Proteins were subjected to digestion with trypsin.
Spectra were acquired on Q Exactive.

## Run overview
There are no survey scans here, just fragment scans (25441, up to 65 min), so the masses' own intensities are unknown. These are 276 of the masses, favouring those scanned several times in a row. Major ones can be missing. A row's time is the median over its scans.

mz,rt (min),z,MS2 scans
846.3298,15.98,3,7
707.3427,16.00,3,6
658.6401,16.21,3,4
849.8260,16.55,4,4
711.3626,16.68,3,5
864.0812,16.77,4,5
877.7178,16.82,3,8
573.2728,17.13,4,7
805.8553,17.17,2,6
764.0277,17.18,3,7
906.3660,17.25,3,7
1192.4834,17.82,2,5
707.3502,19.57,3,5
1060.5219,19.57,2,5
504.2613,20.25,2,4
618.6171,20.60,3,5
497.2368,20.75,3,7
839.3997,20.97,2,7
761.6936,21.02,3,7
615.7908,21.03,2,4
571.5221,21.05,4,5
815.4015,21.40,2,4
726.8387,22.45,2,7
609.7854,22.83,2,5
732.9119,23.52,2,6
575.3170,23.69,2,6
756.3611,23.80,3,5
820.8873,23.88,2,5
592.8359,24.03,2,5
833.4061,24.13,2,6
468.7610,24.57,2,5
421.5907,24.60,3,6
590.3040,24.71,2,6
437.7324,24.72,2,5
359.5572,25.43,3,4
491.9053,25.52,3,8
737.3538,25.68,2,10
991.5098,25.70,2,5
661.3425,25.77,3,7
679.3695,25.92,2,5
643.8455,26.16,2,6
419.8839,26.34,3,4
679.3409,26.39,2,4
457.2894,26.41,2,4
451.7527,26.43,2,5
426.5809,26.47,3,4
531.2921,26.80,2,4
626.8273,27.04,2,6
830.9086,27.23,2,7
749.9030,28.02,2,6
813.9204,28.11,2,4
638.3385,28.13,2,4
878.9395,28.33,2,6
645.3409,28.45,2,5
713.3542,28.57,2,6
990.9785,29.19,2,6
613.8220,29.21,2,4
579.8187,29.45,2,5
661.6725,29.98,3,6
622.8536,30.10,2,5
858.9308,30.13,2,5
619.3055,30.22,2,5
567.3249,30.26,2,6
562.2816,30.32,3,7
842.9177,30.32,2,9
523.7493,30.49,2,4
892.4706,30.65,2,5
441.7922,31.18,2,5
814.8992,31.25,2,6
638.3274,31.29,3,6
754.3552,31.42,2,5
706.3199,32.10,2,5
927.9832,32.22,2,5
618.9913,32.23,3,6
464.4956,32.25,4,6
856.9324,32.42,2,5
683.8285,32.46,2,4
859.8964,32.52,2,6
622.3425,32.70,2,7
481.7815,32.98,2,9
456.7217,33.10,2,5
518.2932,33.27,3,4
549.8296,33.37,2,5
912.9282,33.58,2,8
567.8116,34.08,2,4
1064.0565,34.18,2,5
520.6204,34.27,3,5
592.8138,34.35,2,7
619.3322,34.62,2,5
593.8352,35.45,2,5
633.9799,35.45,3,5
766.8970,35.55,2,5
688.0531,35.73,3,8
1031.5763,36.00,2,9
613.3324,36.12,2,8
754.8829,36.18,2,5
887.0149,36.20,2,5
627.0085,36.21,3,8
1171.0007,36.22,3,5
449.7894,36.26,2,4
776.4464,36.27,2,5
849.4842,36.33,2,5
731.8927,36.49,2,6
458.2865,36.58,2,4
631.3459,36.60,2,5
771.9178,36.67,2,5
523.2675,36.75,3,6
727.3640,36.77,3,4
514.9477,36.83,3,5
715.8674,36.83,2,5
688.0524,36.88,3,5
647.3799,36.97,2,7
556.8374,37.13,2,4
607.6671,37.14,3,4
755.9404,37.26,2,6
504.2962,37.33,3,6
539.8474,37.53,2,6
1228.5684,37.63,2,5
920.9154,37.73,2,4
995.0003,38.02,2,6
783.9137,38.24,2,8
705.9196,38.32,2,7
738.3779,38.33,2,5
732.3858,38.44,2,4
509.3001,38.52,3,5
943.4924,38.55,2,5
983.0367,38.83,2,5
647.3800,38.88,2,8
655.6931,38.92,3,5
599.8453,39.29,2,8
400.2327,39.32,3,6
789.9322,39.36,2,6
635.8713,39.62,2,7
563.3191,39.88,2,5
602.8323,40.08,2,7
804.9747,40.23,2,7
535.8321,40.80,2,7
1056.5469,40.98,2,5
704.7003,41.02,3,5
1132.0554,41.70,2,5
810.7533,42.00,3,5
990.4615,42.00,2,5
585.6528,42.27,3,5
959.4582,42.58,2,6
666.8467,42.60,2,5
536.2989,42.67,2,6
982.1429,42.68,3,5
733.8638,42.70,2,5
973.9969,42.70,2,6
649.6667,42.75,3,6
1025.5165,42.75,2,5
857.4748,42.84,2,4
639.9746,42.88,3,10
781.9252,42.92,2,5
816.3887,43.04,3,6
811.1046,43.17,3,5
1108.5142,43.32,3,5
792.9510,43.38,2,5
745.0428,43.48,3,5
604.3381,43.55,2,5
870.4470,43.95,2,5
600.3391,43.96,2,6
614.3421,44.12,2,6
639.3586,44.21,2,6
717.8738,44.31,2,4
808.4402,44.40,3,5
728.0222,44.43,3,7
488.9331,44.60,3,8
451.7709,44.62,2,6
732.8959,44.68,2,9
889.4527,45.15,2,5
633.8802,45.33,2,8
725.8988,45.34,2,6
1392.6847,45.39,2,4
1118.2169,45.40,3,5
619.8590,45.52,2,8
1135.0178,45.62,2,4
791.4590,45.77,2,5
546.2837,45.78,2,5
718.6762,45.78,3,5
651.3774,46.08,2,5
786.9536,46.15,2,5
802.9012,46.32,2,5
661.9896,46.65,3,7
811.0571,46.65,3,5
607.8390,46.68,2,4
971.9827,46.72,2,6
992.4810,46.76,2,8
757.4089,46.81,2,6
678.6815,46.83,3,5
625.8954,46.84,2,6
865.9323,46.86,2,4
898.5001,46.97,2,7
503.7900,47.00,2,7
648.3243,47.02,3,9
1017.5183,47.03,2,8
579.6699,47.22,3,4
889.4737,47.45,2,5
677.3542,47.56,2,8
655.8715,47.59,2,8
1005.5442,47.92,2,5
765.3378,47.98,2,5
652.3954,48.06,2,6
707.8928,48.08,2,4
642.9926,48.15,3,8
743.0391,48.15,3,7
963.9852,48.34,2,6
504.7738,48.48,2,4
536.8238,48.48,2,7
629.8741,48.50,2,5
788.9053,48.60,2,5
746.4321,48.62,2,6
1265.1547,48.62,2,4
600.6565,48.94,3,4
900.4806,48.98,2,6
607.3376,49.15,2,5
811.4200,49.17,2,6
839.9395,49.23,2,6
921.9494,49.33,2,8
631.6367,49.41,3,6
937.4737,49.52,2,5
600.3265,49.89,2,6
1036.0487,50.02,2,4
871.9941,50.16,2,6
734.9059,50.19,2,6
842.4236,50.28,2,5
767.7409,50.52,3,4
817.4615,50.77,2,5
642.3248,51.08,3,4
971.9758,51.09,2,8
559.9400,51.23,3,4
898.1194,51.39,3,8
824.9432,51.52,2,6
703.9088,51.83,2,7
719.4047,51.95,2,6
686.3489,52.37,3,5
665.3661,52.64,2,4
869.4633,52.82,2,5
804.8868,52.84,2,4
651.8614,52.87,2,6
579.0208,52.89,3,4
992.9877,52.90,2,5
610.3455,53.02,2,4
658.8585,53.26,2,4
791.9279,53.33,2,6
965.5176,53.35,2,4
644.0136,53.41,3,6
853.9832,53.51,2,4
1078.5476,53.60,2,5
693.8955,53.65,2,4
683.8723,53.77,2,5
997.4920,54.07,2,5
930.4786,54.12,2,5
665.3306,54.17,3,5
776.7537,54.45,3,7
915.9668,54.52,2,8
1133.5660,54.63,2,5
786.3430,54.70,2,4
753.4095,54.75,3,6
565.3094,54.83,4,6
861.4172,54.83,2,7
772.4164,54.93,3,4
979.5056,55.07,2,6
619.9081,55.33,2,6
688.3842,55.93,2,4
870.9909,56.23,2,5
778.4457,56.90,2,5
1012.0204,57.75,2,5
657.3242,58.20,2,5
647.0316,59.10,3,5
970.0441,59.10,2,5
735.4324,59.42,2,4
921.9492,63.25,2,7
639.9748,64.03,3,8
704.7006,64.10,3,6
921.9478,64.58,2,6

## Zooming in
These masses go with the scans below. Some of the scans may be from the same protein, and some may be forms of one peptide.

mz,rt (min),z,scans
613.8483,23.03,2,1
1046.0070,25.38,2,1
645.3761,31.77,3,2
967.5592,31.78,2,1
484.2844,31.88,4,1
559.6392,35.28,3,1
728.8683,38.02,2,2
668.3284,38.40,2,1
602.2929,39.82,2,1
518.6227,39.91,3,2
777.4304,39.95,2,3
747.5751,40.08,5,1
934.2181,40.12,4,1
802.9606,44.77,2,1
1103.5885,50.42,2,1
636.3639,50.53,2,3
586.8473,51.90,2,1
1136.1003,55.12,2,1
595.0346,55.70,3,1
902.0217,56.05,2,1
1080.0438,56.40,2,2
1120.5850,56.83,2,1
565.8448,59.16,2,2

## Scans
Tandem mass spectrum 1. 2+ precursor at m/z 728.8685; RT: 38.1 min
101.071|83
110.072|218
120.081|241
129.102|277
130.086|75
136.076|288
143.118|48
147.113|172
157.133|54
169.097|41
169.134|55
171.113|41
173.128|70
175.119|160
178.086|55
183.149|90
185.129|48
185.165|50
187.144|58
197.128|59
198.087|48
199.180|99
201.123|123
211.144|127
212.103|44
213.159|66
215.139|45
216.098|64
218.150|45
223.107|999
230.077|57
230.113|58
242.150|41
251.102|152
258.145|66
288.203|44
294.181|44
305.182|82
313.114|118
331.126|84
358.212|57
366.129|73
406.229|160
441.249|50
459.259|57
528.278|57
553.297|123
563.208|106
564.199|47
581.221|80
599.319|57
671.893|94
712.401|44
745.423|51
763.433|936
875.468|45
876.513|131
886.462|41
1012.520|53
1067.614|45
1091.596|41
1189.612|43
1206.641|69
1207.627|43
Proposed peptides:
- SYDNTIPLFTSAK (confidence 99%)
Ions assigned:
147.11 y1
218.15 y2
305.18 y3
406.23 y4
553.30 y5
763.43 y7
876.51 y8
1206.64 y11
251.10 b2
366.13 b3
581.22 b5
129.10 y1-18
130.09 y1-17
201.12 y2-17
745.42 y7-18
1189.61 y11-17
563.21 b5-18
223.11 a2
183.15 internal-IP-28
187.14 internal-TI-28
197.13 internal-TI-18
198.09 internal-NT-18
211.14 internal-IP
215.14 internal-TI
216.10 internal-NT
230.08 internal-DN
313.11 internal-DNT-18
331.13 internal-DNT
358.21 internal-PLF
459.26 internal-PLFT
120.08 immonium F
136.08 immonium Y

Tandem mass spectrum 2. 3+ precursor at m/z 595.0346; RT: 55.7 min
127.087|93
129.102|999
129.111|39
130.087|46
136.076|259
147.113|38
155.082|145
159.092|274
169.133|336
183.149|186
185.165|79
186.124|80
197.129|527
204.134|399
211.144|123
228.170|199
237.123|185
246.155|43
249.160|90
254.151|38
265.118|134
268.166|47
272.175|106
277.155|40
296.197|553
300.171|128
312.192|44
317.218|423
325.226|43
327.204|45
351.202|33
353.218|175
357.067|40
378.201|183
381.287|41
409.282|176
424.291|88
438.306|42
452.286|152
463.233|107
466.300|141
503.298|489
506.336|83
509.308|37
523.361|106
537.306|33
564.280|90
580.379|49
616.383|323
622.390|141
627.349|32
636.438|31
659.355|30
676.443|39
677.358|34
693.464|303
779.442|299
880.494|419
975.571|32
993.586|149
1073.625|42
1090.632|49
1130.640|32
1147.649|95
Proposed peptides:
- VKPVVIGPLTYLWLGK (confidence 99%)
Ions assigned:
147.11 y1
204.13 y2
317.22 y3
503.30 y4
616.38 y5
779.44 y6
880.49 y7
993.59 y8
1090.63 y9
1147.65 y10
228.17 b2
325.23 b3
424.29 b4
523.36 b5
636.44 b6
693.46 b7
129.10 y1-18
130.09 y1-17
186.12 y2-18
975.57 y8-18
537.31 y9-17(2+)
211.14 b2-17
506.34 b5-17
676.44 b7-17
127.09 internal-GP-28
155.08 internal-GP
169.13 internal-PV-28
197.13 internal-PV
237.12 internal-TY-28
249.16 internal-YL-28
265.12 internal-TY
268.17 internal-IGP
272.18 internal-LW-28
277.16 internal-YL
296.20 internal-PVV
300.17 internal-LW
312.19 internal-PLT
378.20 internal-LTY
409.28 internal-PVVI
463.23 internal-YLW
466.30 internal-PVVIG
564.28 internal-TYLW
136.08 immonium Y
159.09 immonium W

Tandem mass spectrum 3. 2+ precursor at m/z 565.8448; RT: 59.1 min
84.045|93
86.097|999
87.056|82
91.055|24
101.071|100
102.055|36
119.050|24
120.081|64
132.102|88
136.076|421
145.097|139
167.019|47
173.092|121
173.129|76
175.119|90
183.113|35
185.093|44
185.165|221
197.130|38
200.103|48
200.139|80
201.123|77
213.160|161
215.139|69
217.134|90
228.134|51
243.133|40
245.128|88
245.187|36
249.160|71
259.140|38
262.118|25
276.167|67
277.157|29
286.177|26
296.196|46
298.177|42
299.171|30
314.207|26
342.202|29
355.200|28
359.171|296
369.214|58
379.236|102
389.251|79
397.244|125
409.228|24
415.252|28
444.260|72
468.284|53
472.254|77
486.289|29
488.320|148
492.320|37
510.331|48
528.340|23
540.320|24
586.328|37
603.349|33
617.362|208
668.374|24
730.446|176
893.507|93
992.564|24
Proposed peptides:
- LVTTIPFNIL (confidence 99%)
Ions assigned:
132.10 y1
245.19 y2
603.35 y5
213.16 b2
314.21 b3
415.25 b4
528.34 b5
342.20 y3-17
586.33 y5-17
296.20 b3-18
397.24 b4-18
510.33 b5-18
185.17 a2
359.17 internal-PFN
472.25 internal-IPFN
86.10 immonium L/I
87.06 immonium N
120.08 immonium F

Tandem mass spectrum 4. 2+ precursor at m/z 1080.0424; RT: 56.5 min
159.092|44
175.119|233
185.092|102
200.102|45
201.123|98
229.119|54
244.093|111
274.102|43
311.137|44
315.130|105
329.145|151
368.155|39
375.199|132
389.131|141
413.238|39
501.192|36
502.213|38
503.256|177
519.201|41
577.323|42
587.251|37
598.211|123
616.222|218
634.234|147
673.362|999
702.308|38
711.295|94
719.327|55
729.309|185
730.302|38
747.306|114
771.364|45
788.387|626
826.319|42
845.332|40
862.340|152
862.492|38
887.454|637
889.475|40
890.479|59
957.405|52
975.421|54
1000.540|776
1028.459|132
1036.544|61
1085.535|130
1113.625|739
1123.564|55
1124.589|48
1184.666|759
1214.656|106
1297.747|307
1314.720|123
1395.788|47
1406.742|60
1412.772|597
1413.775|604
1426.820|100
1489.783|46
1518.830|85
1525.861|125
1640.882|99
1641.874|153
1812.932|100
Proposed peptides:
- SGTTGDDIDLALLVDGLQAER (confidence 99%)
Ions assigned:
175.12 y1
375.20 y3
503.26 y4
673.36 y6
788.39 y7
887.45 y8
1000.54 y9
1113.63 y10
1184.67 y11
1297.75 y12
1412.77 y13
1525.86 y14
1640.88 y15
1812.93 y17
519.20 b6
634.23 b7
862.34 b9
975.42 b10
771.36 y7-17
329.15 b4-18
501.19 b6-18
616.22 b7-18
729.31 b8-18
1028.46 b11-18
200.10 internal-QA
201.12 internal-DI-28
229.12 internal-DI
274.10 internal-TGD
389.13 internal-TGDD
413.24 internal-IDLA
1413.78 y13 13C
1641.87 y15 13C

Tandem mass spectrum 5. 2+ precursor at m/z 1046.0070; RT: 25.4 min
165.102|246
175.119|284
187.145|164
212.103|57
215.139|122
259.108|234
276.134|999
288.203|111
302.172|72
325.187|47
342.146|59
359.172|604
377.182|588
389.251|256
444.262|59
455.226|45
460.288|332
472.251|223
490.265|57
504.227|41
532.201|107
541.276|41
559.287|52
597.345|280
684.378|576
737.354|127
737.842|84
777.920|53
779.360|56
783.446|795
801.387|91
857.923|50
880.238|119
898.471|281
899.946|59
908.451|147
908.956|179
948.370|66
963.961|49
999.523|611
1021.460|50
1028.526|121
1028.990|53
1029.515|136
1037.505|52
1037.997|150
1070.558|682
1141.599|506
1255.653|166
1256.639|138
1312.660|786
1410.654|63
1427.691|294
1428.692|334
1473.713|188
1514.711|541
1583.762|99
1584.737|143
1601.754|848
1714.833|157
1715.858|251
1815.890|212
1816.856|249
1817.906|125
Proposed peptides:
- FQTLSSDGNAATDVSHATIR (confidence 99%)
Ions assigned:
175.12 y1
288.20 y2
389.25 y3
460.29 y4
597.35 y5
684.38 y6
783.45 y7
898.47 y8
999.52 y9
1070.56 y10
1141.60 y11
1255.65 y12
1312.66 y13
1427.69 y14
1514.71 y15
1601.75 y16
801.39 y16(2+)
1714.83 y17
857.92 y17(2+)
1815.89 y18
908.45 y18(2+)
276.13 b2
377.18 b3
490.27 b4
779.36 b7
1021.46 b10
1410.65 y14-17
1584.74 y16-17
963.96 y19-17(2+)
259.11 b2-17
359.17 b3-18
472.25 b4-18
559.29 b5-18
1037.51 p-17(2+)
187.15 internal-TL-28
215.14 internal-TL
302.17 internal-TLS
908.96 y18(2+) 13C
1428.69 y14 13C

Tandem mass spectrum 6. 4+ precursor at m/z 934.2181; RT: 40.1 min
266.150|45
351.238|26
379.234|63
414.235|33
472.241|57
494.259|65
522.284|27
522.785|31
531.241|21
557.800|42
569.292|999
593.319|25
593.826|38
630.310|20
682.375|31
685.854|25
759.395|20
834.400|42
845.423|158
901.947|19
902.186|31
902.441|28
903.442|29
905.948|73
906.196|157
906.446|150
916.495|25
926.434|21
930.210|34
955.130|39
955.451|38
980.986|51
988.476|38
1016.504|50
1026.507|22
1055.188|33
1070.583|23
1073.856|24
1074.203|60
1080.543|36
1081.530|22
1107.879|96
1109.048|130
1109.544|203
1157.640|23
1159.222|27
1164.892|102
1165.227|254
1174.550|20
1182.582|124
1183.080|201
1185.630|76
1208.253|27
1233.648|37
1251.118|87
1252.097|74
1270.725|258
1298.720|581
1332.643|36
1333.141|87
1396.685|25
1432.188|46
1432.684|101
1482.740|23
Proposed peptides:
- IKGDTGSLVAQYHFGQAGVDSLRPYVEGGFGHQSR (confidence 90%)
Ions assigned:
845.42 y15(2+)
980.99 y18(2+)
1016.50 y19(2+)
1080.54 y20(2+)
1109.05 y21(2+)
1182.58 y22(2+)
1251.12 y23(2+)
834.40 y23(3+)
1332.64 y24(2+)
1396.69 y25(2+)
1432.19 y26(2+)
955.13 y26(3+)
1073.86 y30(3+)
1164.89 y33(3+)
905.95 y34(4+)
414.24 b4
1070.58 b11
1233.65 b12
685.85 b13(2+)
759.40 b14(2+)
906.20 y34(4+) 13C
906.45 y34(4+) 13C2
1109.54 y21(2+) 13C
1165.23 y33(3+) 13C
1183.08 y22(2+) 13C
1333.14 y24(2+) 13C
1432.68 y26(2+) 13C

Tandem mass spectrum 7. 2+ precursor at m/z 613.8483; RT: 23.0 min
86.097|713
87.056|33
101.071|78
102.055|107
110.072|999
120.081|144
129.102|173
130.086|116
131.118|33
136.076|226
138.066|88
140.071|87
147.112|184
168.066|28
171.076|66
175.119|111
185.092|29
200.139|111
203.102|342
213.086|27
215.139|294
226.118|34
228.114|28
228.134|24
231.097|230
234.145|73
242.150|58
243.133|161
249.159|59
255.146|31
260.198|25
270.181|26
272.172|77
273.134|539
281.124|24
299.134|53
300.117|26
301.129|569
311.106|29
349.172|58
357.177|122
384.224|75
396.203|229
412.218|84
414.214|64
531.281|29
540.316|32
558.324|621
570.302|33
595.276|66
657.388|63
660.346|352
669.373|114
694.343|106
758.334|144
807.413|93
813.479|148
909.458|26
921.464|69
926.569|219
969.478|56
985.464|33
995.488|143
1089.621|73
Proposed peptides:
- HYLGVVPGSGIK (confidence 99%)
Ions assigned:
147.11 y1
260.20 y2
558.32 y6
657.39 y7
813.48 y9
926.57 y10
1089.62 y11
301.13 b2
414.21 b3
570.30 b5
669.37 b6
129.10 y1-18
130.09 y1-17
540.32 y6-18
396.20 b3-18
273.13 a2
270.18 internal-LGV
299.13 internal-PGSG
412.22 internal-PGSGI
86.10 immonium L/I
110.07 immonium H
136.08 immonium Y
Probable second peptide in the scan: LENIYM[Oxidation]VDSK, charge 2, m/z 614.30; its peaks: y2 234.15, b2 243.13, y3 349.17, b3 357.18, y5 595.28, y6 758.33, y8 985.46

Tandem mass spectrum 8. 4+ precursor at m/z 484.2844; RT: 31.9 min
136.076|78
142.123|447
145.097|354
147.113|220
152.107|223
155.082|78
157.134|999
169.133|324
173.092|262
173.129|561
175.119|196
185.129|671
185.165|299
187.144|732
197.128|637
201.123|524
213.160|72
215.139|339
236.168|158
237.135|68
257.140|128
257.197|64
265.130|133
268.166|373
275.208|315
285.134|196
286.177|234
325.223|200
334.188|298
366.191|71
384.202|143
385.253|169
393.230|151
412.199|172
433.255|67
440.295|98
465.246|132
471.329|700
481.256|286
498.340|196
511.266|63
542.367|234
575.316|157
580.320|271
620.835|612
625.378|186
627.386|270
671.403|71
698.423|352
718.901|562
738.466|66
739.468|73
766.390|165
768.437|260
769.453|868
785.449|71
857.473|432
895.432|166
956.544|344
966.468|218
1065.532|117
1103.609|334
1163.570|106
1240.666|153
Proposed peptides: unknown

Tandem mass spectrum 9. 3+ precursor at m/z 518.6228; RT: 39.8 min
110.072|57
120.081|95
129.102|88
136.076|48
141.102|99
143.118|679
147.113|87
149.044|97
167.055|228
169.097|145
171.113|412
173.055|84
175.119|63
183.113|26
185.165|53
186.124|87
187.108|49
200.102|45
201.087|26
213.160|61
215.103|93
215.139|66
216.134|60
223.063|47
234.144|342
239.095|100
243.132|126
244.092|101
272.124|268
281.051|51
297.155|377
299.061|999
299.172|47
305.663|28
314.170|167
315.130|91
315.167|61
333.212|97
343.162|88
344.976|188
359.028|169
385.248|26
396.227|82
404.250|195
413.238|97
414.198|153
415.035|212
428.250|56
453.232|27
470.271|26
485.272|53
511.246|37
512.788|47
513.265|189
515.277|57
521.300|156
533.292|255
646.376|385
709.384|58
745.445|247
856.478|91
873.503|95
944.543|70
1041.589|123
Proposed peptides:
- AVVDGAPAQVLEAVSK (confidence 99%)
Ions assigned:
147.11 y1
234.14 y2
333.21 y3
404.25 y4
533.29 y5
646.38 y6
745.45 y7
873.50 y8
944.54 y9
1041.59 y10
521.30 y10(2+)
171.11 b2
513.27 b6
129.10 y1-18
216.13 y2-18
515.28 y5-18
856.48 y8-17
428.25 y8-18(2+)
512.79 y10-17(2+)
143.12 a2
485.27 a6
141.10 internal-AP-28
169.10 internal-AP
173.06 internal-DG
185.17 internal-VL-28
187.11 internal-VS
200.10 internal-AQ
201.09 internal-EA
213.16 internal-VL
215.10 internal-VD
215.14 internal-LE-28
243.13 internal-LE
244.09 internal-DGA
272.12 internal-VDG
297.16 internal-PAQ
299.17 internal-AQV
314.17 internal-VVD
343.16 internal-VDGA
413.24 internal-VLEA

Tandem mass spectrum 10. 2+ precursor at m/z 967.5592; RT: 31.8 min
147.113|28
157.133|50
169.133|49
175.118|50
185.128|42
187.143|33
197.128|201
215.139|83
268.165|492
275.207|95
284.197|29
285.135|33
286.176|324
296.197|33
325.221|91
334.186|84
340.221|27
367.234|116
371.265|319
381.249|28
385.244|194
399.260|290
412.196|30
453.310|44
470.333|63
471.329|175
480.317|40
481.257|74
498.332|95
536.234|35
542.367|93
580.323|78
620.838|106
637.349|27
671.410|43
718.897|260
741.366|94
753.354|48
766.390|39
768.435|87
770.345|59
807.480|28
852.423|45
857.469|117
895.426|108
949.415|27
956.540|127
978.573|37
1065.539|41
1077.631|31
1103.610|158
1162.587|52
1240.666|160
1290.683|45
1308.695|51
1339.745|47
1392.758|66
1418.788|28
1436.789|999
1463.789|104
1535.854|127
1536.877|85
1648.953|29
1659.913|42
Proposed peptides: no reliable match

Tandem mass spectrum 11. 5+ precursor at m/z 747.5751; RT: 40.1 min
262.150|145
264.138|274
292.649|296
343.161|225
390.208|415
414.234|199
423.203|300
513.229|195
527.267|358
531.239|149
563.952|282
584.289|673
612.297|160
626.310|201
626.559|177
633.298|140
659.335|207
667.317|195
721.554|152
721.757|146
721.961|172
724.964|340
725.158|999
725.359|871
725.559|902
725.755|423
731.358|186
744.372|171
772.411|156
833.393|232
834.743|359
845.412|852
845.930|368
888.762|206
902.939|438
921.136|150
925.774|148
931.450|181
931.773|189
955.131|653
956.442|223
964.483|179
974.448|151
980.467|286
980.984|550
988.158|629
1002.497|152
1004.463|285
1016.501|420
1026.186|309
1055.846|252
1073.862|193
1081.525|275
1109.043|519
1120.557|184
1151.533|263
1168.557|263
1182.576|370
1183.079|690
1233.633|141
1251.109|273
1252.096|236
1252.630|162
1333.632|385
Same neutral mass as scan 6, in a different charge state and at about the same time. Shared peaks include that scan's b4, y18(2+), y19(2+), y21(2+), y22(2+), y23(2+), y26(3+) and y30(3+).
Proposed peptides:
- IKGDTGSLVAQYHFGQAGVDSLRPYVEGGFGHQSR (confidence 99%)
Ions assigned:
262.15 y2
390.21 y3
527.27 y4
264.14 y4(2+)
584.29 y5
292.65 y5(2+)
731.36 y6
423.20 y8(2+)
974.45 y9
1333.63 y12
667.32 y12(2+)
563.95 y15(3+)
902.94 y16(2+)
980.98 y18(2+)
1016.50 y19(2+)
1109.04 y21(2+)
1182.58 y22(2+)
1251.11 y23(2+)
888.76 y24(3+)
931.45 y25(3+)
955.13 y26(3+)
988.16 y27(3+)
1073.86 y30(3+)
414.23 b4
659.34 b7
343.16 internal-AGVD
1183.08 y22(2+) 13C

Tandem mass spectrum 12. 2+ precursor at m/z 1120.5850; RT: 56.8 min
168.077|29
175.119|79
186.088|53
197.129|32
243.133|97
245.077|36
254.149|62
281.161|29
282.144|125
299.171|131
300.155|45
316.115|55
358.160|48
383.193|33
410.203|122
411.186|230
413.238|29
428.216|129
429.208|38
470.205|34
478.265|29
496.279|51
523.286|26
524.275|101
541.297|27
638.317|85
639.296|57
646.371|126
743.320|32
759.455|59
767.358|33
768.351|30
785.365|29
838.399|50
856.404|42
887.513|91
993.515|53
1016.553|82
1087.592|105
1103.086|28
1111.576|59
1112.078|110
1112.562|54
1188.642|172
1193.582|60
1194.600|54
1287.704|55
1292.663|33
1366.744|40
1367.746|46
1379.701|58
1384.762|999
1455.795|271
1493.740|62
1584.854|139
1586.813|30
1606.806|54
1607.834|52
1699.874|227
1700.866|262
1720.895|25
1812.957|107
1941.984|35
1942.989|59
Proposed peptides:
- QGLEIDEAPVTAEQLGGMLLR (confidence 99%)
Ions assigned:
175.12 y1
646.37 y6
759.46 y7
887.51 y8
1016.55 y9
1087.59 y10
1188.64 y11
1287.70 y12
1384.76 y13
1455.80 y14
1584.85 y15
1699.87 y16
1812.96 y17
1941.98 y18
186.09 b2
299.17 b3
428.22 b4
541.30 b5
785.37 b7
856.40 b8
1366.74 y13-18
1367.75 y13-17
168.08 b2-18
281.16 b3-18
282.14 b3-17
410.20 b4-18
411.19 b4-17
523.29 b5-18
524.28 b5-17
638.32 b6-18
639.30 b6-17
767.36 b7-18
768.35 b7-17
838.40 b8-18
1111.58 p-18(2+)
1112.08 p-17(2+)
197.13 internal-PV
243.13 internal-LE
245.08 internal-DE
300.16 internal-GLE
316.12 internal-DEA
358.16 internal-EID
413.24 internal-GLEI
1700.87 y16 13C
1942.99 y18 13C

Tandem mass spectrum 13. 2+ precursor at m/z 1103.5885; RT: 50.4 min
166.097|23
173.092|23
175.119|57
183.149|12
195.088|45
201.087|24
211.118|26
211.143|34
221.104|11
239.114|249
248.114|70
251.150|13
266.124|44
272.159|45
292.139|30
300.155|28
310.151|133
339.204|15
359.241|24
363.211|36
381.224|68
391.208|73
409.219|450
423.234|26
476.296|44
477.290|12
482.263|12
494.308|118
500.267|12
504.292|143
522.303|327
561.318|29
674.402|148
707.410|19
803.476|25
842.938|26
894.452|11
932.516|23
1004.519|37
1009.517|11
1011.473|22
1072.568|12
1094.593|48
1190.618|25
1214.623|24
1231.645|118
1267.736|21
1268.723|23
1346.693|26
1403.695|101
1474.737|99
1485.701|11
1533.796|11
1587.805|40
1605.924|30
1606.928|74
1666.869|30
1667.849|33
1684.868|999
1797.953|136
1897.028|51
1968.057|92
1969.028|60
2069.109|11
Proposed peptides:
- HTAVIPIAGDQVTNDIAMALR (confidence 99%)
Ions assigned:
175.12 y1
359.24 y3
561.32 y5
674.40 y6
1004.52 y9
1231.65 y11
1403.70 y13
1474.74 y14
1587.81 y15
1684.87 y16
842.94 y16(2+)
1797.95 y17
1897.03 y18
1968.06 y19
2069.11 y20
239.11 b2
310.15 b3
409.22 b4
522.30 b5
803.48 b8
1214.62 y11-17
1666.87 y16-18
1667.85 y16-17
221.10 b2-18
292.14 b3-18
391.21 b4-18
504.29 b5-18
211.12 a2
381.22 a4
494.31 a5
173.09 internal-TA
183.15 internal-IP-28
211.14 internal-IP
272.16 internal-TAV
300.16 internal-DIA
339.20 internal-PIAG

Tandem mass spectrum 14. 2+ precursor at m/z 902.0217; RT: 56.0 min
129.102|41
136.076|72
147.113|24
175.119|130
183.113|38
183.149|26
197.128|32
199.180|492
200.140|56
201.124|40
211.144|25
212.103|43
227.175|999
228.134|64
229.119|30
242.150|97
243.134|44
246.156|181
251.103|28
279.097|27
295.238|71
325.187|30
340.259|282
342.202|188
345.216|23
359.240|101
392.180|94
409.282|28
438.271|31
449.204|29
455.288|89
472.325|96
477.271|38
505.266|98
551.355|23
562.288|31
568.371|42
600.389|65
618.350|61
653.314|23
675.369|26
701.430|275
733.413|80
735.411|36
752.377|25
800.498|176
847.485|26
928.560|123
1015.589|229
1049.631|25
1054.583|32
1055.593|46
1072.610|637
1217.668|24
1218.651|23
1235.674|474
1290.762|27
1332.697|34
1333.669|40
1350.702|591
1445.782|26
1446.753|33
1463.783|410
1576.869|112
Proposed peptides:
- ILILDYGSQVTQLIAR (confidence 99%)
Ions assigned:
175.12 y1
246.16 y2
359.24 y3
472.33 y4
600.39 y5
701.43 y6
800.50 y7
928.56 y8
1015.59 y9
1072.61 y10
1235.67 y11
1350.70 y12
1463.78 y13
1576.87 y14
227.18 b2
340.26 b3
568.37 b5
1055.59 y10-17
1217.67 y11-18
1218.65 y11-17
1332.70 y12-18
1333.67 y12-17
1445.78 y13-18
1446.75 y13-17
199.18 a2
183.11 internal-VT-18
200.14 internal-QV-28
201.12 internal-VT
228.13 internal-QV
229.12 internal-LD
242.15 internal-QL
251.10 internal-DY-28
279.10 internal-DY
342.20 internal-ILD
392.18 internal-LDY
449.20 internal-LDYG
455.29 internal-LILD
505.27 internal-ILDY
136.08 immonium Y

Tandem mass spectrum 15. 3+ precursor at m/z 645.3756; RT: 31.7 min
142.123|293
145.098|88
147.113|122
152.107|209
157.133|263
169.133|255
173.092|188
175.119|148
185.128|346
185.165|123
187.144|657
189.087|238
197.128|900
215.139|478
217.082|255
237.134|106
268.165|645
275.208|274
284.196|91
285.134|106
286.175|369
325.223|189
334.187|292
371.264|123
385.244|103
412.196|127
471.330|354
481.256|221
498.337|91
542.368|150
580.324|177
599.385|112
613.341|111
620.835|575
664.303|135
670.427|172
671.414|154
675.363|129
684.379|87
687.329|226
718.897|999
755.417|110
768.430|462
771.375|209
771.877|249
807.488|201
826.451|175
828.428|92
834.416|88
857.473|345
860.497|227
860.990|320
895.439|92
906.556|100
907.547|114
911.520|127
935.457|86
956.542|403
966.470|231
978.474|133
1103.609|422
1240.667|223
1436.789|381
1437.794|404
Proposed peptides: no reliable match

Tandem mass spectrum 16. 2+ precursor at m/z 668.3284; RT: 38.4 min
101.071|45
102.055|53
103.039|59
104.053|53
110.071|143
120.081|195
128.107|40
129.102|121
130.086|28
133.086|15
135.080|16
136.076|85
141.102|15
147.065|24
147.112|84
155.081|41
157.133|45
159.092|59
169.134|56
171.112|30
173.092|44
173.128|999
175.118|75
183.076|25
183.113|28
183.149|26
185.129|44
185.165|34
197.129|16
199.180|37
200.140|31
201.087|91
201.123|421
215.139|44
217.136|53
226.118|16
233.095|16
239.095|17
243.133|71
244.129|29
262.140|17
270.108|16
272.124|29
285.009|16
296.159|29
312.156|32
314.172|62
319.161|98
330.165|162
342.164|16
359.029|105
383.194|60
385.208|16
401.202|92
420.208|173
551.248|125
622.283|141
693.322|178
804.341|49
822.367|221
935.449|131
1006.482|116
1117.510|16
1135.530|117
Proposed peptides:
- SIEALEAAMTGDK (confidence 99%)
Ions assigned:
147.11 y1
262.14 y2
319.16 y3
420.21 y4
551.25 y5
622.28 y6
693.32 y7
822.37 y8
935.45 y9
1006.48 y10
1135.53 y11
201.12 b2
330.17 b3
401.20 b4
129.10 y1-18
130.09 y1-17
244.13 y2-18
1117.51 y11-18
183.11 b2-18
312.16 b3-18
383.19 b4-18
173.13 a2
157.13 internal-AL-28
173.09 internal-EA-28
183.08 internal-EA-18
185.13 internal-AL
201.09 internal-EA
215.14 internal-IE-28
233.10 internal-MT
243.13 internal-IE
272.12 internal-EAA
296.16 internal-IEA-18
314.17 internal-IEA
385.21 internal-ALEA
102.06 immonium E
104.05 immonium M

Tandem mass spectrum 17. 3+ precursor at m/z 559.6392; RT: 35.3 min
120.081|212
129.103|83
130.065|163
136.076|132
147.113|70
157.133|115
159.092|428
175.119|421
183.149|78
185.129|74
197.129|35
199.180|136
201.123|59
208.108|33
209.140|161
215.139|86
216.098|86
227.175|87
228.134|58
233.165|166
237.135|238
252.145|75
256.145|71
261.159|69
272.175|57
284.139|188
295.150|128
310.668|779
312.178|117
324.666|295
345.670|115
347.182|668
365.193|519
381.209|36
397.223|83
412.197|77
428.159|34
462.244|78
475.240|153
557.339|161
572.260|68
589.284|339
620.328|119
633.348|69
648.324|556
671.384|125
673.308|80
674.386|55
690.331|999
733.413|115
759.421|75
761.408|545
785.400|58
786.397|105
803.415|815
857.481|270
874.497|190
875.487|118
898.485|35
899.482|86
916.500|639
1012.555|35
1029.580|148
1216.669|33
Proposed peptides:
- HVQPWILLTNYHR (confidence 99%)
Ions assigned:
175.12 y1
312.18 y2
475.24 y3
589.28 y4
690.33 y5
345.67 y5(2+)
803.42 y6
916.50 y7
1029.58 y8
237.14 b2
365.19 b3
462.24 b4
648.32 b5
324.67 b5(2+)
761.41 b6
381.21 b6(2+)
874.50 b7
572.26 y4-17
673.31 y5-17
785.40 y6-18
898.49 y7-18
1012.56 y8-17
347.18 b3-18
209.14 a2
620.33 a5
733.41 a6
197.13 internal-LT-18
199.18 internal-IL-28
215.14 internal-LT
216.10 internal-TN
227.18 internal-IL
228.13 internal-VQ
256.15 internal-PW-28
284.14 internal-PW
397.22 internal-PWI
412.20 internal-QPW
136.08 immonium Y
159.09 immonium W

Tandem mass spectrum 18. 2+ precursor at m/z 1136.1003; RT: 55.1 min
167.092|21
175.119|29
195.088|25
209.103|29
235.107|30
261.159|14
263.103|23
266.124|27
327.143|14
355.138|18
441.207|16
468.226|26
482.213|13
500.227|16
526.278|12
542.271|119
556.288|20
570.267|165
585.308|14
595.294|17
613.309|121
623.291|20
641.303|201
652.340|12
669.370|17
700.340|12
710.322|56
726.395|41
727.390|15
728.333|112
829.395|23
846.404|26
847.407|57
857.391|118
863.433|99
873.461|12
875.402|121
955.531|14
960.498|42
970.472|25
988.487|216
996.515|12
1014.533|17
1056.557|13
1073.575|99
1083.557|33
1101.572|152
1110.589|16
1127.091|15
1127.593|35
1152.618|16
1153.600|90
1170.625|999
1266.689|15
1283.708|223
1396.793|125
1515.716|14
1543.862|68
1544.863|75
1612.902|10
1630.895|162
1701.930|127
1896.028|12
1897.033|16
Proposed peptides:
- DFLGHASFILPPLPNTQFTR (confidence 99%)
Ions assigned:
175.12 y1
652.34 y5
863.43 y7
1073.58 y9
1170.63 y10
1283.71 y11
1396.79 y12
1543.86 y13
1630.90 y14
1701.93 y15
263.10 b2
570.27 b5
641.30 b6
728.33 b7
875.40 b8
988.49 b9
1101.57 b10
846.40 y7-17
1152.62 y10-18
1153.60 y10-17
1266.69 y11-17
623.29 b6-18
710.32 b7-18
857.39 b8-18
970.47 b9-18
1083.56 b10-18
235.11 a2
542.27 a5
613.31 a6
700.34 a7
847.41 a8
960.50 a9
1127.09 p-18(2+)
1127.59 p-17(2+)
167.09 internal-GH-28
195.09 internal-GH
209.10 internal-HA
261.16 internal-FL
266.12 internal-GHA
441.21 internal-PNTQ
1544.86 y13 13C

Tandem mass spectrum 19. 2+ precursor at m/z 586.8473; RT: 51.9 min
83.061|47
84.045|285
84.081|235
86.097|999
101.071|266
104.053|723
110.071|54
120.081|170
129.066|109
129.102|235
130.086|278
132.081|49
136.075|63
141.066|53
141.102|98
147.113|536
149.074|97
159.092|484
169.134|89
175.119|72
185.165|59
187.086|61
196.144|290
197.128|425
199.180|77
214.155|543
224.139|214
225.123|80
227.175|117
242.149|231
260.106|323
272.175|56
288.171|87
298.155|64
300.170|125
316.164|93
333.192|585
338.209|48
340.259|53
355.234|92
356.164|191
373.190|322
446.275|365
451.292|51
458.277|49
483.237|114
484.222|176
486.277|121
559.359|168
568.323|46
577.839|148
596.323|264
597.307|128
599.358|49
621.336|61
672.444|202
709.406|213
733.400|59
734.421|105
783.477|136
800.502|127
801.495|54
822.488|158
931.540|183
Proposed peptides:
- QLMQLILWK (confidence 99%)
Ions assigned:
147.11 y1
333.19 y2
446.28 y3
559.36 y4
672.44 y5
800.50 y6
931.54 y7
242.15 b2
373.19 b3
129.10 y1-18
130.09 y1-17
316.16 y2-17
783.48 y6-17
224.14 b2-18
225.12 b2-17
356.16 b3-17
483.24 b4-18
484.22 b4-17
596.32 b5-18
597.31 b5-17
709.41 b6-18
822.49 b7-18
101.07 a1
214.16 a2
577.84 p-18(2+)
199.18 internal-LI-28
227.18 internal-LI
260.11 internal-MQ
272.18 internal-LW-28
300.17 internal-LW
340.26 internal-LIL
355.23 internal-QLI
486.28 internal-LMQL
84.05 immonium Q-17
84.08 immonium K-17
86.10 immonium L/I
104.05 immonium M
159.09 immonium W

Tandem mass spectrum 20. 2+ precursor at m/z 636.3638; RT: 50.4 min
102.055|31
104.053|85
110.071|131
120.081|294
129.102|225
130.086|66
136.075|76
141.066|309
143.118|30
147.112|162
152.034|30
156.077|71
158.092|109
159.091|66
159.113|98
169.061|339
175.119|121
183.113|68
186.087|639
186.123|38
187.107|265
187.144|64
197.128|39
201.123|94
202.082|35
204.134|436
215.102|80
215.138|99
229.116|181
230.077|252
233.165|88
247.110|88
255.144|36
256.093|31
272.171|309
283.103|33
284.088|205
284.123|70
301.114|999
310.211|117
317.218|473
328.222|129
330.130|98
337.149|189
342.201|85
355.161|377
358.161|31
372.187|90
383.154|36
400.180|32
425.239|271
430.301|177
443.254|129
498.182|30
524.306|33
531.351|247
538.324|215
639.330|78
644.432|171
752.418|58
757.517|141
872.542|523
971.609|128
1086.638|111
Proposed peptides:
- ANDVDLLSILAK (confidence 99%)
Ions assigned:
147.11 y1
531.35 y5
644.43 y6
757.52 y7
872.54 y8
971.61 y9
1086.64 y10
186.09 b2
301.11 b3
400.18 b4
129.10 y1-18
130.09 y1-17
201.12 y2-17
169.06 b2-17
283.10 b3-18
284.09 b3-17
383.15 b4-17
498.18 b5-17
158.09 a2
372.19 a4
330.13 internal-DVD
342.20 internal-DLL

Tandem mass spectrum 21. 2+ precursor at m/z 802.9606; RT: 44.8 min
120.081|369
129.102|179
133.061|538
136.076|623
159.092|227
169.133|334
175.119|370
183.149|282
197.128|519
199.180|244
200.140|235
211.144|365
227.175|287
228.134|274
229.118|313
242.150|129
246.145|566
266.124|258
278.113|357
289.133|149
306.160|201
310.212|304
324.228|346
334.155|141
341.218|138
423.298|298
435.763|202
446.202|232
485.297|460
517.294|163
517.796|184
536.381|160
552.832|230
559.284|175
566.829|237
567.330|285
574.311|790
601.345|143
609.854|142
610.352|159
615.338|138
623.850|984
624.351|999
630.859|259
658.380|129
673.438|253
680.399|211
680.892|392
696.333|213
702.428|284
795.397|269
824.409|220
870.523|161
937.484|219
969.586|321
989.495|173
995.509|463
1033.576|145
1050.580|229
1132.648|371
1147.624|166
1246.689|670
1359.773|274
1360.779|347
Proposed peptides:
- VPLLIHQPAYNLLN (confidence 99%)
Ions assigned:
133.06 y1
246.15 y2
197.13 b2
310.21 b3
423.30 b4
536.38 b5
673.44 b6
969.59 b9
485.30 b9(2+)
1132.65 b10
566.83 b10(2+)
1246.69 b11
623.85 b11(2+)
1359.77 b12
680.40 b12(2+)
228.13 y2-18
229.12 y2-17
341.22 y3-18
615.34 b11-17(2+)
169.13 a2
324.23 internal-PLL
446.20 internal-PAYN
559.28 internal-PAYNL
702.43 internal-PLLIHQ
136.08 immonium Y
567.33 b10(2+) 13C
624.35 b11(2+) 13C
1360.78 b12 13C

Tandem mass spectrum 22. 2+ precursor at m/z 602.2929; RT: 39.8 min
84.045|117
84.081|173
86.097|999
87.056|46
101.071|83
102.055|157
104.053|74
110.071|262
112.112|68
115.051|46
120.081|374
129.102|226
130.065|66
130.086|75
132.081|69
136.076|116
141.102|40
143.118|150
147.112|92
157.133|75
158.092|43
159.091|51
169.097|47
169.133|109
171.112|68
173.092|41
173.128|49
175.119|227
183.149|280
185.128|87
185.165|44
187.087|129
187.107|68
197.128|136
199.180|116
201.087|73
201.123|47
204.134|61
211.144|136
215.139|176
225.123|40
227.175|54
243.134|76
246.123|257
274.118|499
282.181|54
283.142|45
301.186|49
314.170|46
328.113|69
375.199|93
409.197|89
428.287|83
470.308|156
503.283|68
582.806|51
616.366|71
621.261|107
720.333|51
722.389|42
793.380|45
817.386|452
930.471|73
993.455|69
Proposed peptides:
- SWLPVMDAER (confidence 99%)
Ions assigned:
175.12 y1
375.20 y3
621.26 y5
720.33 y6
817.39 y7
409.20 y7(2+)
930.47 y8
274.12 b2
158.09 y1-17
246.12 a2
84.05 immonium E-18
86.10 immonium L/I
102.06 immonium E
104.05 immonium M
159.09 immonium W

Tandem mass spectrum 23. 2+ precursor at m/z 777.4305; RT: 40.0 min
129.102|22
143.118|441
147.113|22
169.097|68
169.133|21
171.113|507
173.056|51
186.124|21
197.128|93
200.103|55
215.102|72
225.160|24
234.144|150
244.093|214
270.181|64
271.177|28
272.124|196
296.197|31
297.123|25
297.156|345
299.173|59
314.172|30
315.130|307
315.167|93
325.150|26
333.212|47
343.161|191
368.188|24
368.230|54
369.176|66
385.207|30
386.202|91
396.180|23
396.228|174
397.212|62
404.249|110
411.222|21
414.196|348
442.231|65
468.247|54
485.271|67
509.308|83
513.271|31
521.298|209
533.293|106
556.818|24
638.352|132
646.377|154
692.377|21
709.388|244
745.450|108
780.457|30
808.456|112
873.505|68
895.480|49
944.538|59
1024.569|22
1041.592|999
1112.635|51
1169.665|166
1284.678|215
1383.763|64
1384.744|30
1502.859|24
The same neutral mass as scan 9, at another charge and at about the same time. Shared peaks include that scan's y4, y5, y6, y7, y8, y9, y10 and y10(2+).
Proposed peptides:
- AVVDGAPAQVLEAVSK (confidence 99%)
Ions assigned:
147.11 y1
234.14 y2
333.21 y3
404.25 y4
533.29 y5
646.38 y6
745.45 y7
873.51 y8
944.54 y9
1041.59 y10
521.30 y10(2+)
1112.64 y11
556.82 y11(2+)
1169.67 y12
1284.68 y13
1383.76 y14
692.38 y14(2+)
171.11 b2
270.18 b3
385.21 b4
442.23 b5
513.27 b6
129.10 y1-18
1024.57 y10-17
143.12 a2
485.27 a6
169.10 internal-AP
173.06 internal-DG
200.10 internal-AQ
215.10 internal-VD
244.09 internal-DGA
272.12 internal-VDG
297.16 internal-PAQ
299.17 internal-AQV
314.17 internal-VVD
343.16 internal-VDGA
509.31 internal-PAQVL
638.35 internal-PAQVLE

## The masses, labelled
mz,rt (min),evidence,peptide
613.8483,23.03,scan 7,HYLGVVPGSGIK
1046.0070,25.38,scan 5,FQTLSSDGNAATDVSHATIR
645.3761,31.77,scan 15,not assigned
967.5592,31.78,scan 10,not assigned
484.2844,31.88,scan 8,not assigned
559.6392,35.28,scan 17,HVQPWILLTNYHR
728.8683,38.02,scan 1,SYDNTIPLFTSAK
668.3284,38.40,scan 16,SIEALEAAMTGDK
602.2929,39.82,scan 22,SWLPVMDAER
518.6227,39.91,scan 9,AVVDGAPAQVLEAVSK
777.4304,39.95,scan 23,AVVDGAPAQVLEAVSK
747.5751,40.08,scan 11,IKGDTGSLVAQYHFGQAGVDSLRPYVEGGFGHQSR
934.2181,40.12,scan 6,IKGDTGSLVAQYHFGQAGVDSLRPYVEGGFGHQSR
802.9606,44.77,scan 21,VPLLIHQPAYNLLN
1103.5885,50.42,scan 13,HTAVIPIAGDQVTNDIAMALR
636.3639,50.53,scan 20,ANDVDLLSILAK
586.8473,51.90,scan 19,QLMQLILWK
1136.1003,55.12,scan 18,DFLGHASFILPPLPNTQFTR
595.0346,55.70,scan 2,VKPVVIGPLTYLWLGK
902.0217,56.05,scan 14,ILILDYGSQVTQLIAR
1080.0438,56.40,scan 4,SGTTGDDIDLALLVDGLQAER
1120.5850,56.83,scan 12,QGLEIDEAPVTAEQLGGMLLR
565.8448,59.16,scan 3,LVTTIPFNIL